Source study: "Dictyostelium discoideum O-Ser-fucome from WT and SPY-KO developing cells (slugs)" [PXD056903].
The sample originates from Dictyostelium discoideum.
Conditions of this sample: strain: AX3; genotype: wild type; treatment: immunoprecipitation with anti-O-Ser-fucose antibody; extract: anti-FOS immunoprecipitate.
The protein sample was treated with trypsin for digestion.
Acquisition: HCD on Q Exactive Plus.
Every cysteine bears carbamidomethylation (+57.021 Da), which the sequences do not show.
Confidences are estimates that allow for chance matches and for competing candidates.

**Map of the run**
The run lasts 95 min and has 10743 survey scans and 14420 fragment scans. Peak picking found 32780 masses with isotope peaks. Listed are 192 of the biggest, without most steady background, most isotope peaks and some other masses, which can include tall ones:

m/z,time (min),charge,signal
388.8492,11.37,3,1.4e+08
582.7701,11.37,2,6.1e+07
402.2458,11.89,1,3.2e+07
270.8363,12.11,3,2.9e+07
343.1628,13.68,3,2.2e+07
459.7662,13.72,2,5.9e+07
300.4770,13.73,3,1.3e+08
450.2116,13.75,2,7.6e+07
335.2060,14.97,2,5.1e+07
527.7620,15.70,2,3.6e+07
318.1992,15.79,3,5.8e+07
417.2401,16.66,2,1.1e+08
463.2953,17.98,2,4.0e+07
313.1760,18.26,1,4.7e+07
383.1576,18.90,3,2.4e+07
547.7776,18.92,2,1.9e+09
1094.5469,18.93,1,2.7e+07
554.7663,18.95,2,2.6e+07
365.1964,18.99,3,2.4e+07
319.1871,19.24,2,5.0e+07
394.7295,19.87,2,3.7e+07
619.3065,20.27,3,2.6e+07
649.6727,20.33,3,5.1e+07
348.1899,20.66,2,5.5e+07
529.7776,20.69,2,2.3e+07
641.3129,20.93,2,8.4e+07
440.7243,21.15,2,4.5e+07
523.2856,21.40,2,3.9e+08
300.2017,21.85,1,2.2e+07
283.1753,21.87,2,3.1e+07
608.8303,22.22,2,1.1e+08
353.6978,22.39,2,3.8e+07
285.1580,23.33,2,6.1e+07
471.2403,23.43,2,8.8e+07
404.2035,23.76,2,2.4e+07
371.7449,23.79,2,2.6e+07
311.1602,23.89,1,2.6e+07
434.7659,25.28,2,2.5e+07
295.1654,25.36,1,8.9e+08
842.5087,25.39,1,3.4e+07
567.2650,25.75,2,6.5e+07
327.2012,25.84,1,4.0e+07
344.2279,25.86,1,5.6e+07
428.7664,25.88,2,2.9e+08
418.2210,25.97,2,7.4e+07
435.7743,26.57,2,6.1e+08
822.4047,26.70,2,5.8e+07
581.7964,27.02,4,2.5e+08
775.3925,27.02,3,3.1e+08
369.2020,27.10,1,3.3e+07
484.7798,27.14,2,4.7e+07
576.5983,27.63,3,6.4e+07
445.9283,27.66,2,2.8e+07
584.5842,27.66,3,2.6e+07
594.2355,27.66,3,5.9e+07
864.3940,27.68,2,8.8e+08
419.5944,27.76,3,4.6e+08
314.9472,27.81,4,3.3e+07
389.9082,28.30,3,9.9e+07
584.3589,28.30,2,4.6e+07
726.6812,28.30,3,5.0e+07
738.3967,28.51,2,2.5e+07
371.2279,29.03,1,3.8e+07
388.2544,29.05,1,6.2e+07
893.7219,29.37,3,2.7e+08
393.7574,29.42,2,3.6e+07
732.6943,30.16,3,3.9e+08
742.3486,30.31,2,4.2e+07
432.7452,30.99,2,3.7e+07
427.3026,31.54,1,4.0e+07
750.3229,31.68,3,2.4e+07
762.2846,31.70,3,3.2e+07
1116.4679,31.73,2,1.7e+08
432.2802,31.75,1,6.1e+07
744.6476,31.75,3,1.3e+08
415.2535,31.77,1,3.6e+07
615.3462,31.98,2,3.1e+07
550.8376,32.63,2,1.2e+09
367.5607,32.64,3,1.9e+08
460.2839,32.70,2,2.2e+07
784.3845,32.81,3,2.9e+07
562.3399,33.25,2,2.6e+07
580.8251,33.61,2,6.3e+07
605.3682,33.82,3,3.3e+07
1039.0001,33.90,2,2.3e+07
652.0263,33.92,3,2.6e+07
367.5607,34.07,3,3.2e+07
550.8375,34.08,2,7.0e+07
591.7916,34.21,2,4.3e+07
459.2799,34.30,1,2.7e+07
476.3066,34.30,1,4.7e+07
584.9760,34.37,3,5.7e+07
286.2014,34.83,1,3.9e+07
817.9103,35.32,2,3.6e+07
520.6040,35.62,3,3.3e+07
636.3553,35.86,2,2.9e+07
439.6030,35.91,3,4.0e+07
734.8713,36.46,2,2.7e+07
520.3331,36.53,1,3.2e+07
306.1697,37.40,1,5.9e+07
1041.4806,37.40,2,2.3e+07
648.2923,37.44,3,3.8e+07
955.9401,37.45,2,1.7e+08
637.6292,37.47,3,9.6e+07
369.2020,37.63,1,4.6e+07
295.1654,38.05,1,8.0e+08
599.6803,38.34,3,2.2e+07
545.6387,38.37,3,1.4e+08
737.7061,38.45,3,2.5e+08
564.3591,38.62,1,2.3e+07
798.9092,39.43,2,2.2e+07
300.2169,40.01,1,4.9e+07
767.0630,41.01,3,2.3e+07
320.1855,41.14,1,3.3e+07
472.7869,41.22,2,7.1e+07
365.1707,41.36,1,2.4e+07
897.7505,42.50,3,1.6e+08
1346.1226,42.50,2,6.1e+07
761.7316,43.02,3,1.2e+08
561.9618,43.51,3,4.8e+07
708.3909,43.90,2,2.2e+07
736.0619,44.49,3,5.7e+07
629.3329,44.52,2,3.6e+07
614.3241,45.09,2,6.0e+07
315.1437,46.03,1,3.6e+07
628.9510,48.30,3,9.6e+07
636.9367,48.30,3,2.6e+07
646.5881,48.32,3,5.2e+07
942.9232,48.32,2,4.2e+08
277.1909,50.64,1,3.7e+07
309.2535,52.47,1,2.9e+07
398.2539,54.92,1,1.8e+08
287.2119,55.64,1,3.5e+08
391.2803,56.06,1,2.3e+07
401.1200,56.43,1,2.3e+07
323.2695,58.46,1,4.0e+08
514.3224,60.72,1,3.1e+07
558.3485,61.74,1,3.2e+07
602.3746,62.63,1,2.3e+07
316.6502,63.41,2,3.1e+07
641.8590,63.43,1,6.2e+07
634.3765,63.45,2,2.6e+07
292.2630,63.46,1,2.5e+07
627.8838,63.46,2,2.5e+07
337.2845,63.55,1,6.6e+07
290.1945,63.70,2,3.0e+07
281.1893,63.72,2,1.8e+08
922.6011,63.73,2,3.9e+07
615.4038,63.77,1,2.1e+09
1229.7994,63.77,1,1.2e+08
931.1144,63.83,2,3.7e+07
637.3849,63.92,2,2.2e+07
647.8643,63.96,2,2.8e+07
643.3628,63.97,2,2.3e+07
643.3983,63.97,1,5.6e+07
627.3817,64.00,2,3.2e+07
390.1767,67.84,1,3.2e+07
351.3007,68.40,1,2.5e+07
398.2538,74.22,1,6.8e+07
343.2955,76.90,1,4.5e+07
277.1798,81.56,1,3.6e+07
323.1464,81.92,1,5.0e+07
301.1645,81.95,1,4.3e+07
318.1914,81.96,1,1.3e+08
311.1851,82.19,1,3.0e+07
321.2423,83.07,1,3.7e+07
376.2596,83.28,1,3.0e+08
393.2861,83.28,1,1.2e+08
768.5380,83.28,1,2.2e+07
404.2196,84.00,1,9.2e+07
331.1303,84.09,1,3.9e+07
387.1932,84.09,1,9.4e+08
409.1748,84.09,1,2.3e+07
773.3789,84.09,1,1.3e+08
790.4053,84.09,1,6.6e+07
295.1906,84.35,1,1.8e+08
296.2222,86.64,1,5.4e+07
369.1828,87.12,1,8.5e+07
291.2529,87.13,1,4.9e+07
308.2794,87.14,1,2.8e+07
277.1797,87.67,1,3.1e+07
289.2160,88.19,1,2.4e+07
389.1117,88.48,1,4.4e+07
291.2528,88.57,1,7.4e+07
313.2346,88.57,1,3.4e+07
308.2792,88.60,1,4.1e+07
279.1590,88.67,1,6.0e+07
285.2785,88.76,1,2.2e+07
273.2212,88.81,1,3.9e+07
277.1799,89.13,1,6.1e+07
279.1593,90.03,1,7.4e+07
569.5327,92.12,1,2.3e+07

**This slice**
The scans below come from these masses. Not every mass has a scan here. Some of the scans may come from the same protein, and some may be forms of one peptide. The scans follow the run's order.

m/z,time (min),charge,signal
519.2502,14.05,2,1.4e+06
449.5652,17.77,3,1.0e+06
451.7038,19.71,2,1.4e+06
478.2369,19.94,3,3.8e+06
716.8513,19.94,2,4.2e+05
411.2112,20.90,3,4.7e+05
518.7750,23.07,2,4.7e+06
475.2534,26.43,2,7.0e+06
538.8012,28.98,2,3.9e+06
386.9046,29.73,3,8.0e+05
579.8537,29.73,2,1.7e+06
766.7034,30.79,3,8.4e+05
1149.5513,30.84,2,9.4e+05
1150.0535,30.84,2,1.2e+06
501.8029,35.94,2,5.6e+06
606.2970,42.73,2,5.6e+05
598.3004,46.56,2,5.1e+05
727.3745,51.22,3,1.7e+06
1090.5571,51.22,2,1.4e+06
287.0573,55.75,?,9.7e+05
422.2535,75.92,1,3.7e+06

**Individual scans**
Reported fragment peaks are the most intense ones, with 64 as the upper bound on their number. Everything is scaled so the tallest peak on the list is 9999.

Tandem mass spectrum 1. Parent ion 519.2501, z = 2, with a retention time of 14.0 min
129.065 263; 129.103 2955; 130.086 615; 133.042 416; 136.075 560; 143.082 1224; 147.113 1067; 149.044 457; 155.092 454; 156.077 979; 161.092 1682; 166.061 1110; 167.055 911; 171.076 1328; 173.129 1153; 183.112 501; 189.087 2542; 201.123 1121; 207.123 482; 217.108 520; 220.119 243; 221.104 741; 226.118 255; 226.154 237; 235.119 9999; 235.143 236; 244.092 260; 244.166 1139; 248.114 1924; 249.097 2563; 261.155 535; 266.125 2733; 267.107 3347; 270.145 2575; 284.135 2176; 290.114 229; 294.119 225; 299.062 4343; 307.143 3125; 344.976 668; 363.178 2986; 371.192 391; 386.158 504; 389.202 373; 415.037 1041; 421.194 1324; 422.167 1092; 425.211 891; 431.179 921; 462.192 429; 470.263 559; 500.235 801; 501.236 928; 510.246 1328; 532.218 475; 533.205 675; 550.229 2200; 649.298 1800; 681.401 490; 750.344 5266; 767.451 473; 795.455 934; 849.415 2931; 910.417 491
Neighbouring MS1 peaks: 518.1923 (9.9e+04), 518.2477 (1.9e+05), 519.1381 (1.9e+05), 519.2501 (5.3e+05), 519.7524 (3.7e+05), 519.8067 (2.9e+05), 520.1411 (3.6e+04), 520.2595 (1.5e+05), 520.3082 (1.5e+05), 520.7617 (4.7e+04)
Peak identities:
129.103 y1-H2O
130.086 y1-NH3
133.042 imm. C(cam)
147.113 y1
161.092 a2
171.076 b2-H2O
189.087 b2
267.107 y4-NH3 2+
270.145 b3-H2O
290.114 y2-NH3
307.143 y2
371.192 b4-H2O
389.202 b4
422.167 y3
425.211 y7 2+
470.263 b5-H2O
510.246 p-H2O 2+
532.218 y4-H2O
533.205 y4-NH3
550.229 y4
649.298 y5
750.344 y6
849.415 y7
Sequence: STVTVQDCK
Probability correct: 0.99

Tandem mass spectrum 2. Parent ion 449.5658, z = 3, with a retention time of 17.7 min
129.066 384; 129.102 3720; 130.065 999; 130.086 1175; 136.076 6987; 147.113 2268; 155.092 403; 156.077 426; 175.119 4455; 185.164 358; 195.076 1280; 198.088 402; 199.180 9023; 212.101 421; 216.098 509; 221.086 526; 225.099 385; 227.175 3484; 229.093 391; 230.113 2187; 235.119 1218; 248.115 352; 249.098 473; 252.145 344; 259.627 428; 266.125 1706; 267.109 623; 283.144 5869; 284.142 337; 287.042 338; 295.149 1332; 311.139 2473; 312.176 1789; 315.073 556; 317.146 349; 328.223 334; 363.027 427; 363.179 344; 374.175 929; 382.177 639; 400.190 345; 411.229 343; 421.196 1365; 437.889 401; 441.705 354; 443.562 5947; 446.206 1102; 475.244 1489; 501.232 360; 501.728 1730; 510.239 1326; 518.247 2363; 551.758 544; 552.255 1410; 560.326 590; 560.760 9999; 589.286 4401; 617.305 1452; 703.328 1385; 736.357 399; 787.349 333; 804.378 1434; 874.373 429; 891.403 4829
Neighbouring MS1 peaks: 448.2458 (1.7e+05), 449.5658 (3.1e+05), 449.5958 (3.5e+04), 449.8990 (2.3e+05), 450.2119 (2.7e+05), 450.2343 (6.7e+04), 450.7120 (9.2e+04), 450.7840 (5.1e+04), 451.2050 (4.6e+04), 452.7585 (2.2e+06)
Peak identities:
136.076 imm. Y
175.119 y1
198.088 int QS-H2O
199.180 a2
212.101 int TQ-H2O
216.098 int QS
227.175 b2
229.093 int NN
230.113 int TQ
295.149 y4 2+
312.176 y2
317.146 int TQS
328.223 b3
374.175 y9 3+
443.562 p-H2O 3+
446.206 y7 2+
475.244 y3
501.232 y8-H2O 2+
501.728 y8-NH3 2+
510.239 y8 2+
551.758 y9-H2O 2+
552.255 y9-NH3 2+
560.760 y9 2+
589.286 y4
617.305 y10 2+
703.328 y5
787.349 y6-NH3
804.378 y6
874.373 y7-NH3
891.403 y7
Sequence: LLTQSTNNYHR
Probability correct: 0.99

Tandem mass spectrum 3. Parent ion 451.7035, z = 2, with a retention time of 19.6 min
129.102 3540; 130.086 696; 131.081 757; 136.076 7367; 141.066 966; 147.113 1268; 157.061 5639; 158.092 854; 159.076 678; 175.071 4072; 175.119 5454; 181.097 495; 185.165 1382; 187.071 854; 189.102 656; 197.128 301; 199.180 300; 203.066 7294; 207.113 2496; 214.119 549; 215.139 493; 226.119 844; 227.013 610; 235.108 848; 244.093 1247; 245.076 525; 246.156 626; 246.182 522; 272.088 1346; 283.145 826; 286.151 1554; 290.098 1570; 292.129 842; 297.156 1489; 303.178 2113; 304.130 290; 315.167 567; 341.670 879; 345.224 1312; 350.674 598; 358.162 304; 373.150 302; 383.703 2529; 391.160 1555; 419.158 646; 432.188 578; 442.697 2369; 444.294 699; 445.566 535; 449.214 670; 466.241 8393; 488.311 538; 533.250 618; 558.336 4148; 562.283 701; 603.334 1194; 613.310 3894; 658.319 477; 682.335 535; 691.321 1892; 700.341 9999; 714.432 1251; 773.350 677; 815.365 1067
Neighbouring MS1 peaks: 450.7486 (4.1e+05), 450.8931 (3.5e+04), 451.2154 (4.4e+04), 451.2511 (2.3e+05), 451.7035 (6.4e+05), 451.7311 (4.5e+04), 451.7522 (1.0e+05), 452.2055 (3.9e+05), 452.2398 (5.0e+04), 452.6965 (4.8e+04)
Peak identities:
136.076 imm. Y
158.092 y1-NH3
175.071 a2
175.119 y1
203.066 b2
207.113 int SF-CO
235.108 int SF
272.088 b3-H2O
286.151 y2-NH3
290.098 b3
292.129 int YQ
303.178 y2
341.670 y5-H2O 2+
350.674 y5 2+
419.158 b4-H2O
442.697 p-H2O 2+
449.214 y3-NH3
466.241 y3
613.310 y4
682.335 y5-H2O
700.341 y5
815.365 y6
Sequence: SDSFYQR
Probability correct: 0.99

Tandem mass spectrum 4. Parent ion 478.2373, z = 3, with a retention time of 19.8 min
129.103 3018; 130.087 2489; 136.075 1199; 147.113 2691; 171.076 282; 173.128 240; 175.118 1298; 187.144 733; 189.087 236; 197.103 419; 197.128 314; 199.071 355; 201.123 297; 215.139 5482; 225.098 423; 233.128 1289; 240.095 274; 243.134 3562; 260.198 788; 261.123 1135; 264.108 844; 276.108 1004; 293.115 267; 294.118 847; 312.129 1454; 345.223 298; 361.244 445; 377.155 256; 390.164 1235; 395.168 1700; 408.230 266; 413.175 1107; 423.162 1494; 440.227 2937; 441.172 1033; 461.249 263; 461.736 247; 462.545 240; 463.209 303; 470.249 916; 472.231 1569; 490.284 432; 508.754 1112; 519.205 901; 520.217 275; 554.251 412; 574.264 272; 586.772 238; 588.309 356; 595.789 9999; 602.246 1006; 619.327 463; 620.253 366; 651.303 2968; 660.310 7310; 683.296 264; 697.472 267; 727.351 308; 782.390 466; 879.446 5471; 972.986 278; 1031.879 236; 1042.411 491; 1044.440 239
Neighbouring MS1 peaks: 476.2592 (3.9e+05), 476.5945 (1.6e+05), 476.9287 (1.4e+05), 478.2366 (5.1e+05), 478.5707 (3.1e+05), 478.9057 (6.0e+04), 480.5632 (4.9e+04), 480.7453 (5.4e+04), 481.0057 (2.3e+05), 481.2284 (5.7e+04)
Peak identities:
129.103 y1-H2O
130.087 y1-NH3
136.075 imm. Y
147.113 y1
197.103 int SH-CO
215.139 a2
225.098 int SH
233.128 int PY-CO
243.134 b2
260.198 y2
261.123 int PY
293.115 int YE
294.118 int SSH-H2O
312.129 int SSH
361.244 y3
390.164 int PYE
440.227 y7 2+
441.172 int ESSH
463.209 b8-H2O 2+
472.231 p-H2O 3+
490.284 y4
508.754 y8 2+
519.205 int PYEE
554.251 b5
595.789 y10 2+
619.327 y5
620.253 int PYEET
651.303 b6
660.310 y11 2+
782.390 y6
879.446 y7
Sequence: IESSHPYEETIK
Probability correct: 0.99

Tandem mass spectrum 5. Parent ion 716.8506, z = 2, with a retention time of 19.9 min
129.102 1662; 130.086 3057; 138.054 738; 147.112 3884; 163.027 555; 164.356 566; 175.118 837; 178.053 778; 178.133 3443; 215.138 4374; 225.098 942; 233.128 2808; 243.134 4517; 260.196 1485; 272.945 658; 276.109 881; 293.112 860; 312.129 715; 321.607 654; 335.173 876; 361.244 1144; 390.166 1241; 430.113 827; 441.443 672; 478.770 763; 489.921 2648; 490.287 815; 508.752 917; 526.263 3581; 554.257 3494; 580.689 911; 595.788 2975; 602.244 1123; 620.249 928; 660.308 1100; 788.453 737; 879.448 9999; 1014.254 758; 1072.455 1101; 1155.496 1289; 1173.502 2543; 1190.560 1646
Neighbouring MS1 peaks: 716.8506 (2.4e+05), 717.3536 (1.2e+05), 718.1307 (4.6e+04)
Same neutral mass as scan 4, in a different charge state and at about the same time. Recurring here: that scan's y1, y2, y3, y4, y7, y8 2+, y10 2+ and y11 2+.
Peak identities:
129.102 y1-H2O
130.086 y1-NH3
147.112 y1
215.138 a2
225.098 int SH
243.134 b2
260.196 y2
293.112 int YE
312.129 int SSH
361.244 y3
390.166 int PYE
490.287 y4
508.752 y8 2+
526.263 a5
554.257 b5
595.788 y10 2+
660.308 y11 2+
879.448 y7
1072.455 b9
1155.496 b10-H2O
1173.502 b10
1190.560 y10
Sequence: IESSHPYEETIK
Probability correct: 0.99

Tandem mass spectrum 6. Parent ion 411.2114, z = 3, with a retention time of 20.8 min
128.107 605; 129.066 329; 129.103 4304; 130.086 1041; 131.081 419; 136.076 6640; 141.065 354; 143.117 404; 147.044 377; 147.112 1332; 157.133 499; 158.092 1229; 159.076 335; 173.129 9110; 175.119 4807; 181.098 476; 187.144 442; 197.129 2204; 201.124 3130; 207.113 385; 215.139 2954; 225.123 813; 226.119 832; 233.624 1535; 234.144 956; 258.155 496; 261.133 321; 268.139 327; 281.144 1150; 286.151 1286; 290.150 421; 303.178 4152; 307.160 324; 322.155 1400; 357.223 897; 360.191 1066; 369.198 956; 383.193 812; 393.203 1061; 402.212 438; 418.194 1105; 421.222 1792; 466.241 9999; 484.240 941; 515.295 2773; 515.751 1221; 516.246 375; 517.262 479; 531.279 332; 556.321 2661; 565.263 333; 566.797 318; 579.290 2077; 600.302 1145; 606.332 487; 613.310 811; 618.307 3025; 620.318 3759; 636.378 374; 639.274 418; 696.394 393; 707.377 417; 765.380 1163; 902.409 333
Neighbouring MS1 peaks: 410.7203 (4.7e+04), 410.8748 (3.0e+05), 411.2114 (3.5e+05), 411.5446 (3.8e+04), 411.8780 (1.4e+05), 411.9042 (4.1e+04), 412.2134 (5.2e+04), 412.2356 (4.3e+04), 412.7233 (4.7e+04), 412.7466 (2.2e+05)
Peak identities:
136.076 imm. Y
158.092 y1-NH3
173.129 a2
175.119 y1
201.124 b2
233.624 y3 2+
286.151 y2-NH3
303.178 y2
307.160 y4 2+
383.193 b7 2+
418.194 int KSDS
466.241 y3
515.751 y8 2+
531.279 b5
600.302 b6-H2O
613.310 y4
618.307 b6
765.380 b7
902.409 y7
Sequence: SLKSDSFYQR via the M+1 peak
Probability correct: 0.99

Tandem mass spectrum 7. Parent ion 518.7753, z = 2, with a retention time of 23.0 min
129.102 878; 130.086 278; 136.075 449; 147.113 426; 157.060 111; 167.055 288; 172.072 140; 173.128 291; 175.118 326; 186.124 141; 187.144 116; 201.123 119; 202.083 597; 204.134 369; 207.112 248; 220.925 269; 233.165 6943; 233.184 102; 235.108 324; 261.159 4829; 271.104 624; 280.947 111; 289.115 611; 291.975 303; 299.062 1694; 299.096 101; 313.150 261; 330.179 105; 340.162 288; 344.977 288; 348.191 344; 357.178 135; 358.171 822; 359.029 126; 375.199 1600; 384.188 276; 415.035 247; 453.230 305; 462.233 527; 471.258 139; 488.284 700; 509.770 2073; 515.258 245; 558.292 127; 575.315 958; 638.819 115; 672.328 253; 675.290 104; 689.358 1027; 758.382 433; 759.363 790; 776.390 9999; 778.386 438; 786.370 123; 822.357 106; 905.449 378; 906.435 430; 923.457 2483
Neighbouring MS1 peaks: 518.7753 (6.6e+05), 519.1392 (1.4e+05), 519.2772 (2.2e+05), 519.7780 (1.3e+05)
Peak identities:
129.102 y1-H2O
130.086 y1-NH3
147.113 y1
172.072 int NG
173.128 int SL-CO
186.124 y2-H2O
201.123 int SL
202.083 int SN
204.134 y2
207.112 int FS-CO
233.165 a2
235.108 int FS
261.159 b2
271.104 int SNS-H2O
289.115 int SNS
330.179 b3-H2O
348.191 b3
358.171 y4-NH3
375.199 y4
453.230 y9-H2O 2+
462.233 b4
471.258 y5-NH3
488.284 y5
509.770 p-H2O 2+
558.292 y6-NH3
575.315 y6
672.328 y7-NH3
689.358 y7
758.382 b7-H2O
759.363 b7-NH3
776.390 b7
905.449 y9-H2O
906.435 y9-NH3
923.457 y9
Sequence: IFSNSLNGGK
Probability correct: 0.99

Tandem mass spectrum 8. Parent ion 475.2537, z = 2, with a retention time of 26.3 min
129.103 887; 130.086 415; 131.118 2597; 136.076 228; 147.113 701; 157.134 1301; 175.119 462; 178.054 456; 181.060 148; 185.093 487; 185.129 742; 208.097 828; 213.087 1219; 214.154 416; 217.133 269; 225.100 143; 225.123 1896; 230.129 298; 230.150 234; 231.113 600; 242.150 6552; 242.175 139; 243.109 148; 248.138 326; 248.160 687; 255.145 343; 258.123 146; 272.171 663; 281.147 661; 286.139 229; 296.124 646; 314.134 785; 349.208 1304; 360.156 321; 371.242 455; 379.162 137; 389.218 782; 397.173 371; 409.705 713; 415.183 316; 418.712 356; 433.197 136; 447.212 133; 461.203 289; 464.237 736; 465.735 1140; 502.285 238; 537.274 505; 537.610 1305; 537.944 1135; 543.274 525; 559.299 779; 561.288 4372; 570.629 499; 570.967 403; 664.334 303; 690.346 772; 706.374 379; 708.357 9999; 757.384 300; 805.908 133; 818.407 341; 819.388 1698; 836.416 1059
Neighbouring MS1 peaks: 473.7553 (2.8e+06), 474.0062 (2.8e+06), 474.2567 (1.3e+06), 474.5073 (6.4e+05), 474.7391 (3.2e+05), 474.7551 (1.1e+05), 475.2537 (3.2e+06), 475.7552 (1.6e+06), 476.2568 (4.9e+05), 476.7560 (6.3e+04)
Peak identities:
129.103 y1-H2O
130.086 y1-NH3
147.113 y1
185.093 int PD-CO
213.087 int PD
214.154 a2
225.123 b2-NH3
230.150 y2-H2O
242.150 b2
248.160 y2
281.147 y5 2+
296.124 int PDT-H2O
314.134 int PDT
349.208 y3
360.156 int FPD
389.218 b3
409.705 y7-H2O 2+
415.183 int PDTT
418.712 y7 2+
447.212 y4-NH3
461.203 int FPDT
464.237 y4
543.274 y5-H2O
561.288 y5
690.346 y6-H2O
708.357 y6
818.407 y7-H2O
819.388 y7-NH3
836.416 y7
Sequence: IQFPDTTK
Probability correct: 0.99

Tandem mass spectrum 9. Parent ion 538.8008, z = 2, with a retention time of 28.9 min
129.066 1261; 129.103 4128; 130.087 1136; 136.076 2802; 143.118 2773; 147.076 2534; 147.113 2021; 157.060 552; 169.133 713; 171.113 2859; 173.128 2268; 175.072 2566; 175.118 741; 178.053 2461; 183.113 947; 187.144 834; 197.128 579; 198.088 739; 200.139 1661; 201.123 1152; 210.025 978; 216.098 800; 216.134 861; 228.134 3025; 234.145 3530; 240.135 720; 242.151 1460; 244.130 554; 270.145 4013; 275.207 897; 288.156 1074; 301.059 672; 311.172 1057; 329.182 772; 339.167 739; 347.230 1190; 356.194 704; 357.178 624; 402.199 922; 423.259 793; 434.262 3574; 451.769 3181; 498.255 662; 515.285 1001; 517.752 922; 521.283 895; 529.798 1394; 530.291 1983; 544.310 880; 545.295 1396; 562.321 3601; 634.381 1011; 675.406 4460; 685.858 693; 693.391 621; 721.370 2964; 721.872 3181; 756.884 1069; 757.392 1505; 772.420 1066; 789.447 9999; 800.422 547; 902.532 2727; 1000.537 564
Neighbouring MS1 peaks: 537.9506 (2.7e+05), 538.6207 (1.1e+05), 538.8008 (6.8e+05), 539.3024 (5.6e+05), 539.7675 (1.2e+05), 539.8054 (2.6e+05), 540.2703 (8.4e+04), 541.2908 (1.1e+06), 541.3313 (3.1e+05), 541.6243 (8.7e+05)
Peak identities:
129.103 y1-H2O
130.087 y1-NH3
147.076 a2
147.113 y1
157.060 b2-H2O
173.128 int SI-CO
175.072 b2
183.113 int SI-H2O
198.088 int QS-H2O
200.139 int IN-CO
201.123 int SI
216.098 int QS
216.134 y2-H2O
228.134 int IN
234.145 y2
242.151 int LQ
270.145 b3-H2O
288.156 b3
311.172 int LQS-H2O
329.182 int LQS
347.230 y3
356.194 int NLQ
402.199 b4
434.262 y4
451.769 y8 2+
498.255 b5-NH3
515.285 b5
529.798 p-H2O 2+
530.291 p-NH3 2+
544.310 y5-H2O
545.295 y5-NH3
562.321 y5
675.406 y6
772.420 y7-NH3
789.447 y7
902.532 y8
Sequence: SSINLQSLSK
Probability correct: 0.99

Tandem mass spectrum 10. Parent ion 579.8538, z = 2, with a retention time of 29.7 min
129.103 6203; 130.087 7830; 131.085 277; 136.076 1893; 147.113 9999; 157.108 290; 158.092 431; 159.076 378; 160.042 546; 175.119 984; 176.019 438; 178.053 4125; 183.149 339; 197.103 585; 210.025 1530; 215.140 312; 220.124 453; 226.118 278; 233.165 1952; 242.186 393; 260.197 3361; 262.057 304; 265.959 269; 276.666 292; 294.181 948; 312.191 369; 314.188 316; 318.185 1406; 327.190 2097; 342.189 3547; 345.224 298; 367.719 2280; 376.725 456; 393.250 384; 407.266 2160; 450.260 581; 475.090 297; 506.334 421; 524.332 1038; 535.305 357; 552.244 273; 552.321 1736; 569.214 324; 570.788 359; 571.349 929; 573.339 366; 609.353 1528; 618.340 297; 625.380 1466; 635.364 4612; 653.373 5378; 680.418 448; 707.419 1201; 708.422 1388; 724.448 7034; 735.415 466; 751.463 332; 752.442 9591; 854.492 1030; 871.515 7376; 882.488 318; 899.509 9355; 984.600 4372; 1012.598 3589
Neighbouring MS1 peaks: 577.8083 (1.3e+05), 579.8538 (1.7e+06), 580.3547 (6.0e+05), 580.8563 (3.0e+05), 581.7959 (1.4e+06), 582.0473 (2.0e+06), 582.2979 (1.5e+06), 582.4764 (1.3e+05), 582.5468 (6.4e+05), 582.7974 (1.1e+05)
Peak identities:
129.103 y1-H2O
130.087 y1-NH3
147.113 y1
197.103 b2-NH3
215.140 int LT
226.118 int QP
242.186 y2-H2O
260.197 y2
276.666 b5 2+
294.181 int PLT-H2O
312.191 int PLT
318.185 b6-H2O 2+
327.190 b6 2+
342.189 b3
367.719 b7-H2O 2+
376.725 b7 2+
407.266 y3
450.260 b8 2+
506.334 y4
524.332 a5
552.321 b5
625.380 a6
635.364 b6-H2O
653.373 b6
724.448 a7
735.415 b7-NH3
752.442 b7
871.515 a8
882.488 b8-NH3
899.509 b8
984.600 a9
1012.598 b9
Sequence: RGQPLTVFIK
Probability correct: 0.99

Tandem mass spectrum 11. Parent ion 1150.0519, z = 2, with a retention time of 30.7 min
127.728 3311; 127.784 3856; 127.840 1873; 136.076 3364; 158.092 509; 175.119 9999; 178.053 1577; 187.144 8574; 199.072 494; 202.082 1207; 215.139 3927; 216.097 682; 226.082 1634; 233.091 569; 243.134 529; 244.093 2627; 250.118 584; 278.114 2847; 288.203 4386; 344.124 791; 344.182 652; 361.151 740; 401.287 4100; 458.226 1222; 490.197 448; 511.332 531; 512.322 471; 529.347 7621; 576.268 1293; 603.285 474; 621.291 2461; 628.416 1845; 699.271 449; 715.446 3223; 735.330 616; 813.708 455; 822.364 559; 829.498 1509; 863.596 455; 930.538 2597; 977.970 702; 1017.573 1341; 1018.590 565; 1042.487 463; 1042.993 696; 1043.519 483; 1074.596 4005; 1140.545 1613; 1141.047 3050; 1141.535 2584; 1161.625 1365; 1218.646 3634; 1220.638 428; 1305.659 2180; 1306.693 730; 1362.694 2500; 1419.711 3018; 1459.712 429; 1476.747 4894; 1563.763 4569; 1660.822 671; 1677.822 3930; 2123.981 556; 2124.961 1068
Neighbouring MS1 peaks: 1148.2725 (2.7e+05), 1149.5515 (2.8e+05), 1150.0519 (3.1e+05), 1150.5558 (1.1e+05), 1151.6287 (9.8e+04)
Peak identities:
136.076 imm. Y
158.092 y1-NH3
175.119 y1
187.144 a2
202.082 int NS
215.139 b2
216.097 int TN
226.082 int EN-H2O
243.134 int IE
244.093 int EN
250.118 int NY-CO
278.114 int NY
288.203 y2
344.182 b3
401.287 y3
458.226 b4
512.322 y4-NH3
529.347 y4
603.285 b5-H2O
621.291 b5
628.416 y5
715.446 y6
735.330 b6
822.364 b7
829.498 y7
930.538 y8
977.970 y20 2+
1017.573 y9
1042.487 y21 2+
1042.993 y21 2+ iso1
1074.596 y10
1140.545 p-H2O 2+
1141.047 p-NH3 2+
1161.625 y11
1218.646 y12
1305.659 y13
1362.694 y14
1419.711 y15
1459.712 y16-NH3
1476.747 y16
1563.763 y17
1677.822 y18
2123.981 b22
Sequence: TIENYNSGGGSGSGSTNSVQLIR via the M+1 peak
Probability correct: 0.99

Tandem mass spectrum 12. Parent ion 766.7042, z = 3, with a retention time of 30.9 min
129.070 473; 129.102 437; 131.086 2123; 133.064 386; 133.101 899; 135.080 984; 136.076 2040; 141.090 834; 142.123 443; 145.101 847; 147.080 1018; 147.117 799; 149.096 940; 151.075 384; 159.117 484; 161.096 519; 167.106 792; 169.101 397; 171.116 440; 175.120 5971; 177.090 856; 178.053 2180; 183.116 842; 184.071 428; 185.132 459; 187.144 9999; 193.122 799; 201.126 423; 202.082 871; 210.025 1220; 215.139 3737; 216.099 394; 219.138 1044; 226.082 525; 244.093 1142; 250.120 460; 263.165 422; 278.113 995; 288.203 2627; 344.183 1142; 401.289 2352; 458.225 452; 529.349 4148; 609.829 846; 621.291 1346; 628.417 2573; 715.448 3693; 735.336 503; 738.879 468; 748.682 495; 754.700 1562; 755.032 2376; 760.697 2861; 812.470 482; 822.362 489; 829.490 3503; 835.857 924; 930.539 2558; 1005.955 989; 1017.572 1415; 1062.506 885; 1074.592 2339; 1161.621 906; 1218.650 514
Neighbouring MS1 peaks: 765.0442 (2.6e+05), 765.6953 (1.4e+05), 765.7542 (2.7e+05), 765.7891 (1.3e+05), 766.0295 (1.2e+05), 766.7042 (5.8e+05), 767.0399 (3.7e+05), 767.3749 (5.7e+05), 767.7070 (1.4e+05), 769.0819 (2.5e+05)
Peak identities:
136.076 imm. Y
175.120 y1
184.071 int NS-H2O
187.144 a2
202.082 int NS
215.139 b2
216.099 int TN
226.082 int EN-H2O
244.093 int EN
250.120 int NY-CO
278.113 int NY
288.203 y2
344.183 b3
401.289 y3
458.225 b4
529.349 y4
609.829 y12 2+
621.291 b5
628.417 y5
715.448 y6
735.336 b6
738.879 y16 2+
760.697 p-H2O 3+
812.470 y7-NH3
822.362 b7
829.490 y7
930.539 y8
1017.572 y9
1074.592 y10
1161.621 y11
1218.650 y12
Sequence: TIENYNSGGGSGSGSTNSVQLIR
Probability correct: 0.99

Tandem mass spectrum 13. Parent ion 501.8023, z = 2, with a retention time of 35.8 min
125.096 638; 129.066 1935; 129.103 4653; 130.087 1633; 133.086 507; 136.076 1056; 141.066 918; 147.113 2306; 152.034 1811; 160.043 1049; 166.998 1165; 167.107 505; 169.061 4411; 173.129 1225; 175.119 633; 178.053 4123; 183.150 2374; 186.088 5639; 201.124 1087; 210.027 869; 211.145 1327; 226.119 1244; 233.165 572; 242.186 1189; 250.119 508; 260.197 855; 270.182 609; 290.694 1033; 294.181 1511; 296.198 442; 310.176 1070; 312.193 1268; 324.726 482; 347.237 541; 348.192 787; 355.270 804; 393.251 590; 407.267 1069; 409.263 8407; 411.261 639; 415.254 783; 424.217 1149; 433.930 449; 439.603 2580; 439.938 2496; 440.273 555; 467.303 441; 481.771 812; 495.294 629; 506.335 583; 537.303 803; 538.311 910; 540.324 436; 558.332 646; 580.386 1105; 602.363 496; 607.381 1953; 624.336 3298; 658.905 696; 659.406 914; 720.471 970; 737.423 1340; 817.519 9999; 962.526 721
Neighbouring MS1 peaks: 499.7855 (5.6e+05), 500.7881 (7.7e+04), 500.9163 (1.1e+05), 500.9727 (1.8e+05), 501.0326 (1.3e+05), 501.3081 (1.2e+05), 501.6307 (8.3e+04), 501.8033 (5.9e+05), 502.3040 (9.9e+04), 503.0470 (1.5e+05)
Against scan 10, this peptide measures about 156.10 Da lighter. Shared peaks include scan 10's y1, y2, y3 and y4. Moved by the same mass: scan 10's b3 to 186.088 (b2 here).
Peak identities:
129.103 y1-H2O
130.087 y1-NH3
147.113 y1
169.061 b2-NH3
186.088 b2
242.186 y2-H2O
260.197 y2
294.181 int PLT-H2O
312.193 int PLT
348.192 int TVF
407.267 y3
409.263 y7 2+
411.261 int PLTV
506.335 y4
558.332 int PLTVF
607.381 y5
720.471 y6
817.519 y7
Sequence: GQPLTVFIK
Probability correct: 0.99

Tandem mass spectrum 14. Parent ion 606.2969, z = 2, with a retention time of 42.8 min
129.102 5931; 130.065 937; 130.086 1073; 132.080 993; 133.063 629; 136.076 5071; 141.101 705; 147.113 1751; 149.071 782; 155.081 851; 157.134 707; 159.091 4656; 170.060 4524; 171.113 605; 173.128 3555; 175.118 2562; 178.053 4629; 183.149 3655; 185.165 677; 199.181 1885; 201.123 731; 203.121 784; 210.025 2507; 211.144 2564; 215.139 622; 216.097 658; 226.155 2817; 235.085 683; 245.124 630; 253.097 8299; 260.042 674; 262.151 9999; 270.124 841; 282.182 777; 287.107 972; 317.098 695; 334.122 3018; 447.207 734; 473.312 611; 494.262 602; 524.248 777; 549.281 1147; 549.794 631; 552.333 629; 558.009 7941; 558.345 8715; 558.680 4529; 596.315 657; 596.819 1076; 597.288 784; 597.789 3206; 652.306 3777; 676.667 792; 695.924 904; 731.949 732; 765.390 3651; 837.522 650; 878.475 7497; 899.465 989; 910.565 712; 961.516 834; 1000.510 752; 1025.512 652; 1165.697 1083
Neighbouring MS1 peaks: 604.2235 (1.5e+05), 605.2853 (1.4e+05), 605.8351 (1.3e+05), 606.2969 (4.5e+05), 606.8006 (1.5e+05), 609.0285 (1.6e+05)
Peak identities:
159.091 imm. W
175.118 y1
245.124 y2-NH3
262.151 y2
270.124 b2-CH4SO
334.122 b2
447.207 b3
524.248 y4
597.288 p-H2O 2+
597.789 p-NH3 2+
652.306 y5
765.390 y6
878.475 y7
961.516 y8-CH4SO
1025.512 y8
Sequence: WM(ox)LIQFDSR
Probability correct: 0.99

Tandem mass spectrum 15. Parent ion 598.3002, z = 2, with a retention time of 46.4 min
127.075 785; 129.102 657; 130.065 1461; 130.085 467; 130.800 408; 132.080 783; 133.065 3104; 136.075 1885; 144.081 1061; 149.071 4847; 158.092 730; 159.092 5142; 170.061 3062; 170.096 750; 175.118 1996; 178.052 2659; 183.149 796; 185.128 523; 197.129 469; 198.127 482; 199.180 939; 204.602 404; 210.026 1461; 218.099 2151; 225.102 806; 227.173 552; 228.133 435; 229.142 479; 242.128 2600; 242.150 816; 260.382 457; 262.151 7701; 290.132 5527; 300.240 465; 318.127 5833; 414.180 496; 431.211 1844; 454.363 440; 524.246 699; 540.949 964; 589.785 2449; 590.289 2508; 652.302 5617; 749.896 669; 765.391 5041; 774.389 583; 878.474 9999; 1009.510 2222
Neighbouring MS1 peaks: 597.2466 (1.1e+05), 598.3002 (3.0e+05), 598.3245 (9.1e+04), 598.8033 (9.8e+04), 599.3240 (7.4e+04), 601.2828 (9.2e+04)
Against scan 14, the neutral mass is about 15.99 Da lighter. The peaks in common include scan 14's y1, y2, y4, y5, y6 and y7. Moved by the same mass: that scan's b2 to 318.127, b3 to 431.211, y8 to 1009.510.
Peak identities:
158.092 y1-NH3
159.092 imm. W
175.118 y1
199.180 int LI-CO
227.173 int LI
242.150 int IQ
262.151 y2
290.132 a2
318.127 b2
431.211 b3
524.246 y4
589.785 p-NH3 2+
590.289 p-NH3 2+ iso1
652.302 y5
765.391 y6
878.474 y7
1009.510 y8
Sequence: WMLIQFDSR
Probability correct: 0.99

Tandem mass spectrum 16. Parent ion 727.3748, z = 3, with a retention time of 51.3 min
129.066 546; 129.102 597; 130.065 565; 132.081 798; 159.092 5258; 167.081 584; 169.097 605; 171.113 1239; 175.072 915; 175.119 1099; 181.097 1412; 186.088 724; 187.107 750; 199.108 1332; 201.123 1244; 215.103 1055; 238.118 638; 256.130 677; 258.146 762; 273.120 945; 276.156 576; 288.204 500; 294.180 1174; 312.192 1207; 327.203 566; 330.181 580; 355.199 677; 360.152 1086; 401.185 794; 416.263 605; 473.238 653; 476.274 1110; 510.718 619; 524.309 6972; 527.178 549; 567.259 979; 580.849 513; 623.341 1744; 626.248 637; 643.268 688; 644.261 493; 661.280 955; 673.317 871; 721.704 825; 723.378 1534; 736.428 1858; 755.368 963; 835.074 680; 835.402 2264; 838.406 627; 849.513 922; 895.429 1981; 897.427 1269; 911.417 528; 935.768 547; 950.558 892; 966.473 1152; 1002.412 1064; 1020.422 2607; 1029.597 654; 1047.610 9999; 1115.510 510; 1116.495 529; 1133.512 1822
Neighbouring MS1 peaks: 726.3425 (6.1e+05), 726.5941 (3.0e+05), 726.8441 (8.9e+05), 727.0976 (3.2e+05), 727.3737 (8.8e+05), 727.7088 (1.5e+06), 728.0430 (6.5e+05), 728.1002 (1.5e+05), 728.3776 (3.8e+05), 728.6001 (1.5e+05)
Peak identities:
129.102 y1-H2O
169.097 int SV-H2O
171.113 int PT-CO
175.072 a2
181.097 int PT-H2O
186.088 int GQ
187.107 int SV
199.108 int PT
201.123 int SL
258.146 y2-H2O
273.120 int NGT
276.156 y2
294.180 int IPT-H2O
312.192 int IPT
360.152 int NGTS
476.274 y4
524.309 y9 2+
580.849 y10 2+
623.341 y5
643.268 b7-H2O
644.261 b7-NH3
661.280 b7
721.704 p-NH3 3+
736.428 y6
849.513 y7
950.558 y8
1002.412 b11-H2O
1020.422 b11
1029.597 y9-H2O
1047.610 y9
1115.510 b12-H2O
1116.495 b12-NH3
1133.512 b12
Sequence: SDNGTSVSSGQIPTILFSLEK
Probability correct: 0.90

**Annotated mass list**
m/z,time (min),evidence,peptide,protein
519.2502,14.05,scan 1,STVTVQDCK,RCR-type E3 ubiquitin transferase (Q54P29)
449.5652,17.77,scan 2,LLTQSTNNYHR,RCR-type E3 ubiquitin transferase (Q54P29)
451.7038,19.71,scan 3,SDSFYQR,RCR-type E3 ubiquitin transferase (Q54P29)
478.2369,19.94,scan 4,IESSHPYEETIK,RCR-type E3 ubiquitin transferase (Q54P29)
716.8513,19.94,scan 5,IESSHPYEETIK,RCR-type E3 ubiquitin transferase (Q54P29)
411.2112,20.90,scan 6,SLKSDSFYQR via the M+1 peak,RCR-type E3 ubiquitin transferase (Q54P29)
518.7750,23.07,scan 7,IFSNSLNGGK,RCR-type E3 ubiquitin transferase (Q54P29)
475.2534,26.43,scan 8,IQFPDTTK,RCR-type E3 ubiquitin transferase (Q54P29)
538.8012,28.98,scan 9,SSINLQSLSK,RCR-type E3 ubiquitin transferase (Q54P29)
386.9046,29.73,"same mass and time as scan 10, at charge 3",RGQPLTVFIK,RCR-type E3 ubiquitin transferase (Q54P29)
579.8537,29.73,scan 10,RGQPLTVFIK,RCR-type E3 ubiquitin transferase (Q54P29)
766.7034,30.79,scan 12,TIENYNSGGGSGSGSTNSVQLIR,RCR-type E3 ubiquitin transferase (Q54P29)
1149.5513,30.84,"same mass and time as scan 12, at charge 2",TIENYNSGGGSGSGSTNSVQLIR,RCR-type E3 ubiquitin transferase (Q54P29)
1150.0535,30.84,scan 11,TIENYNSGGGSGSGSTNSVQLIR via the M+1 peak,RCR-type E3 ubiquitin transferase (Q54P29)
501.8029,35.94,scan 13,GQPLTVFIK,RCR-type E3 ubiquitin transferase (Q54P29)
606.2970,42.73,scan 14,WM(ox)LIQFDSR,RCR-type E3 ubiquitin transferase (Q54P29)
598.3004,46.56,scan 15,WMLIQFDSR,RCR-type E3 ubiquitin transferase (Q54P29)
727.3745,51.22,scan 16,SDNGTSVSSGQIPTILFSLEK,RCR-type E3 ubiquitin transferase (Q54P29)
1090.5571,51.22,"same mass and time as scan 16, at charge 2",SDNGTSVSSGQIPTILFSLEK,RCR-type E3 ubiquitin transferase (Q54P29)
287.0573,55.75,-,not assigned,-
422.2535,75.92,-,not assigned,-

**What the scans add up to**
- Scans 1, 2, 3, 4, 5, 6, 7, 8, 9, 10, 11, 12, 13, 14, 15 and 16: 13 peptides of RCR-type E3 ubiquitin transferase (DDB_G0284853, Q54P29). These scans cover residues 1652-1661, 1675-1683, 1693-1713, 1721-1730, 1752-1762, 1769-1778, 1859-1903 and 1908-1924 of its 4164 residues.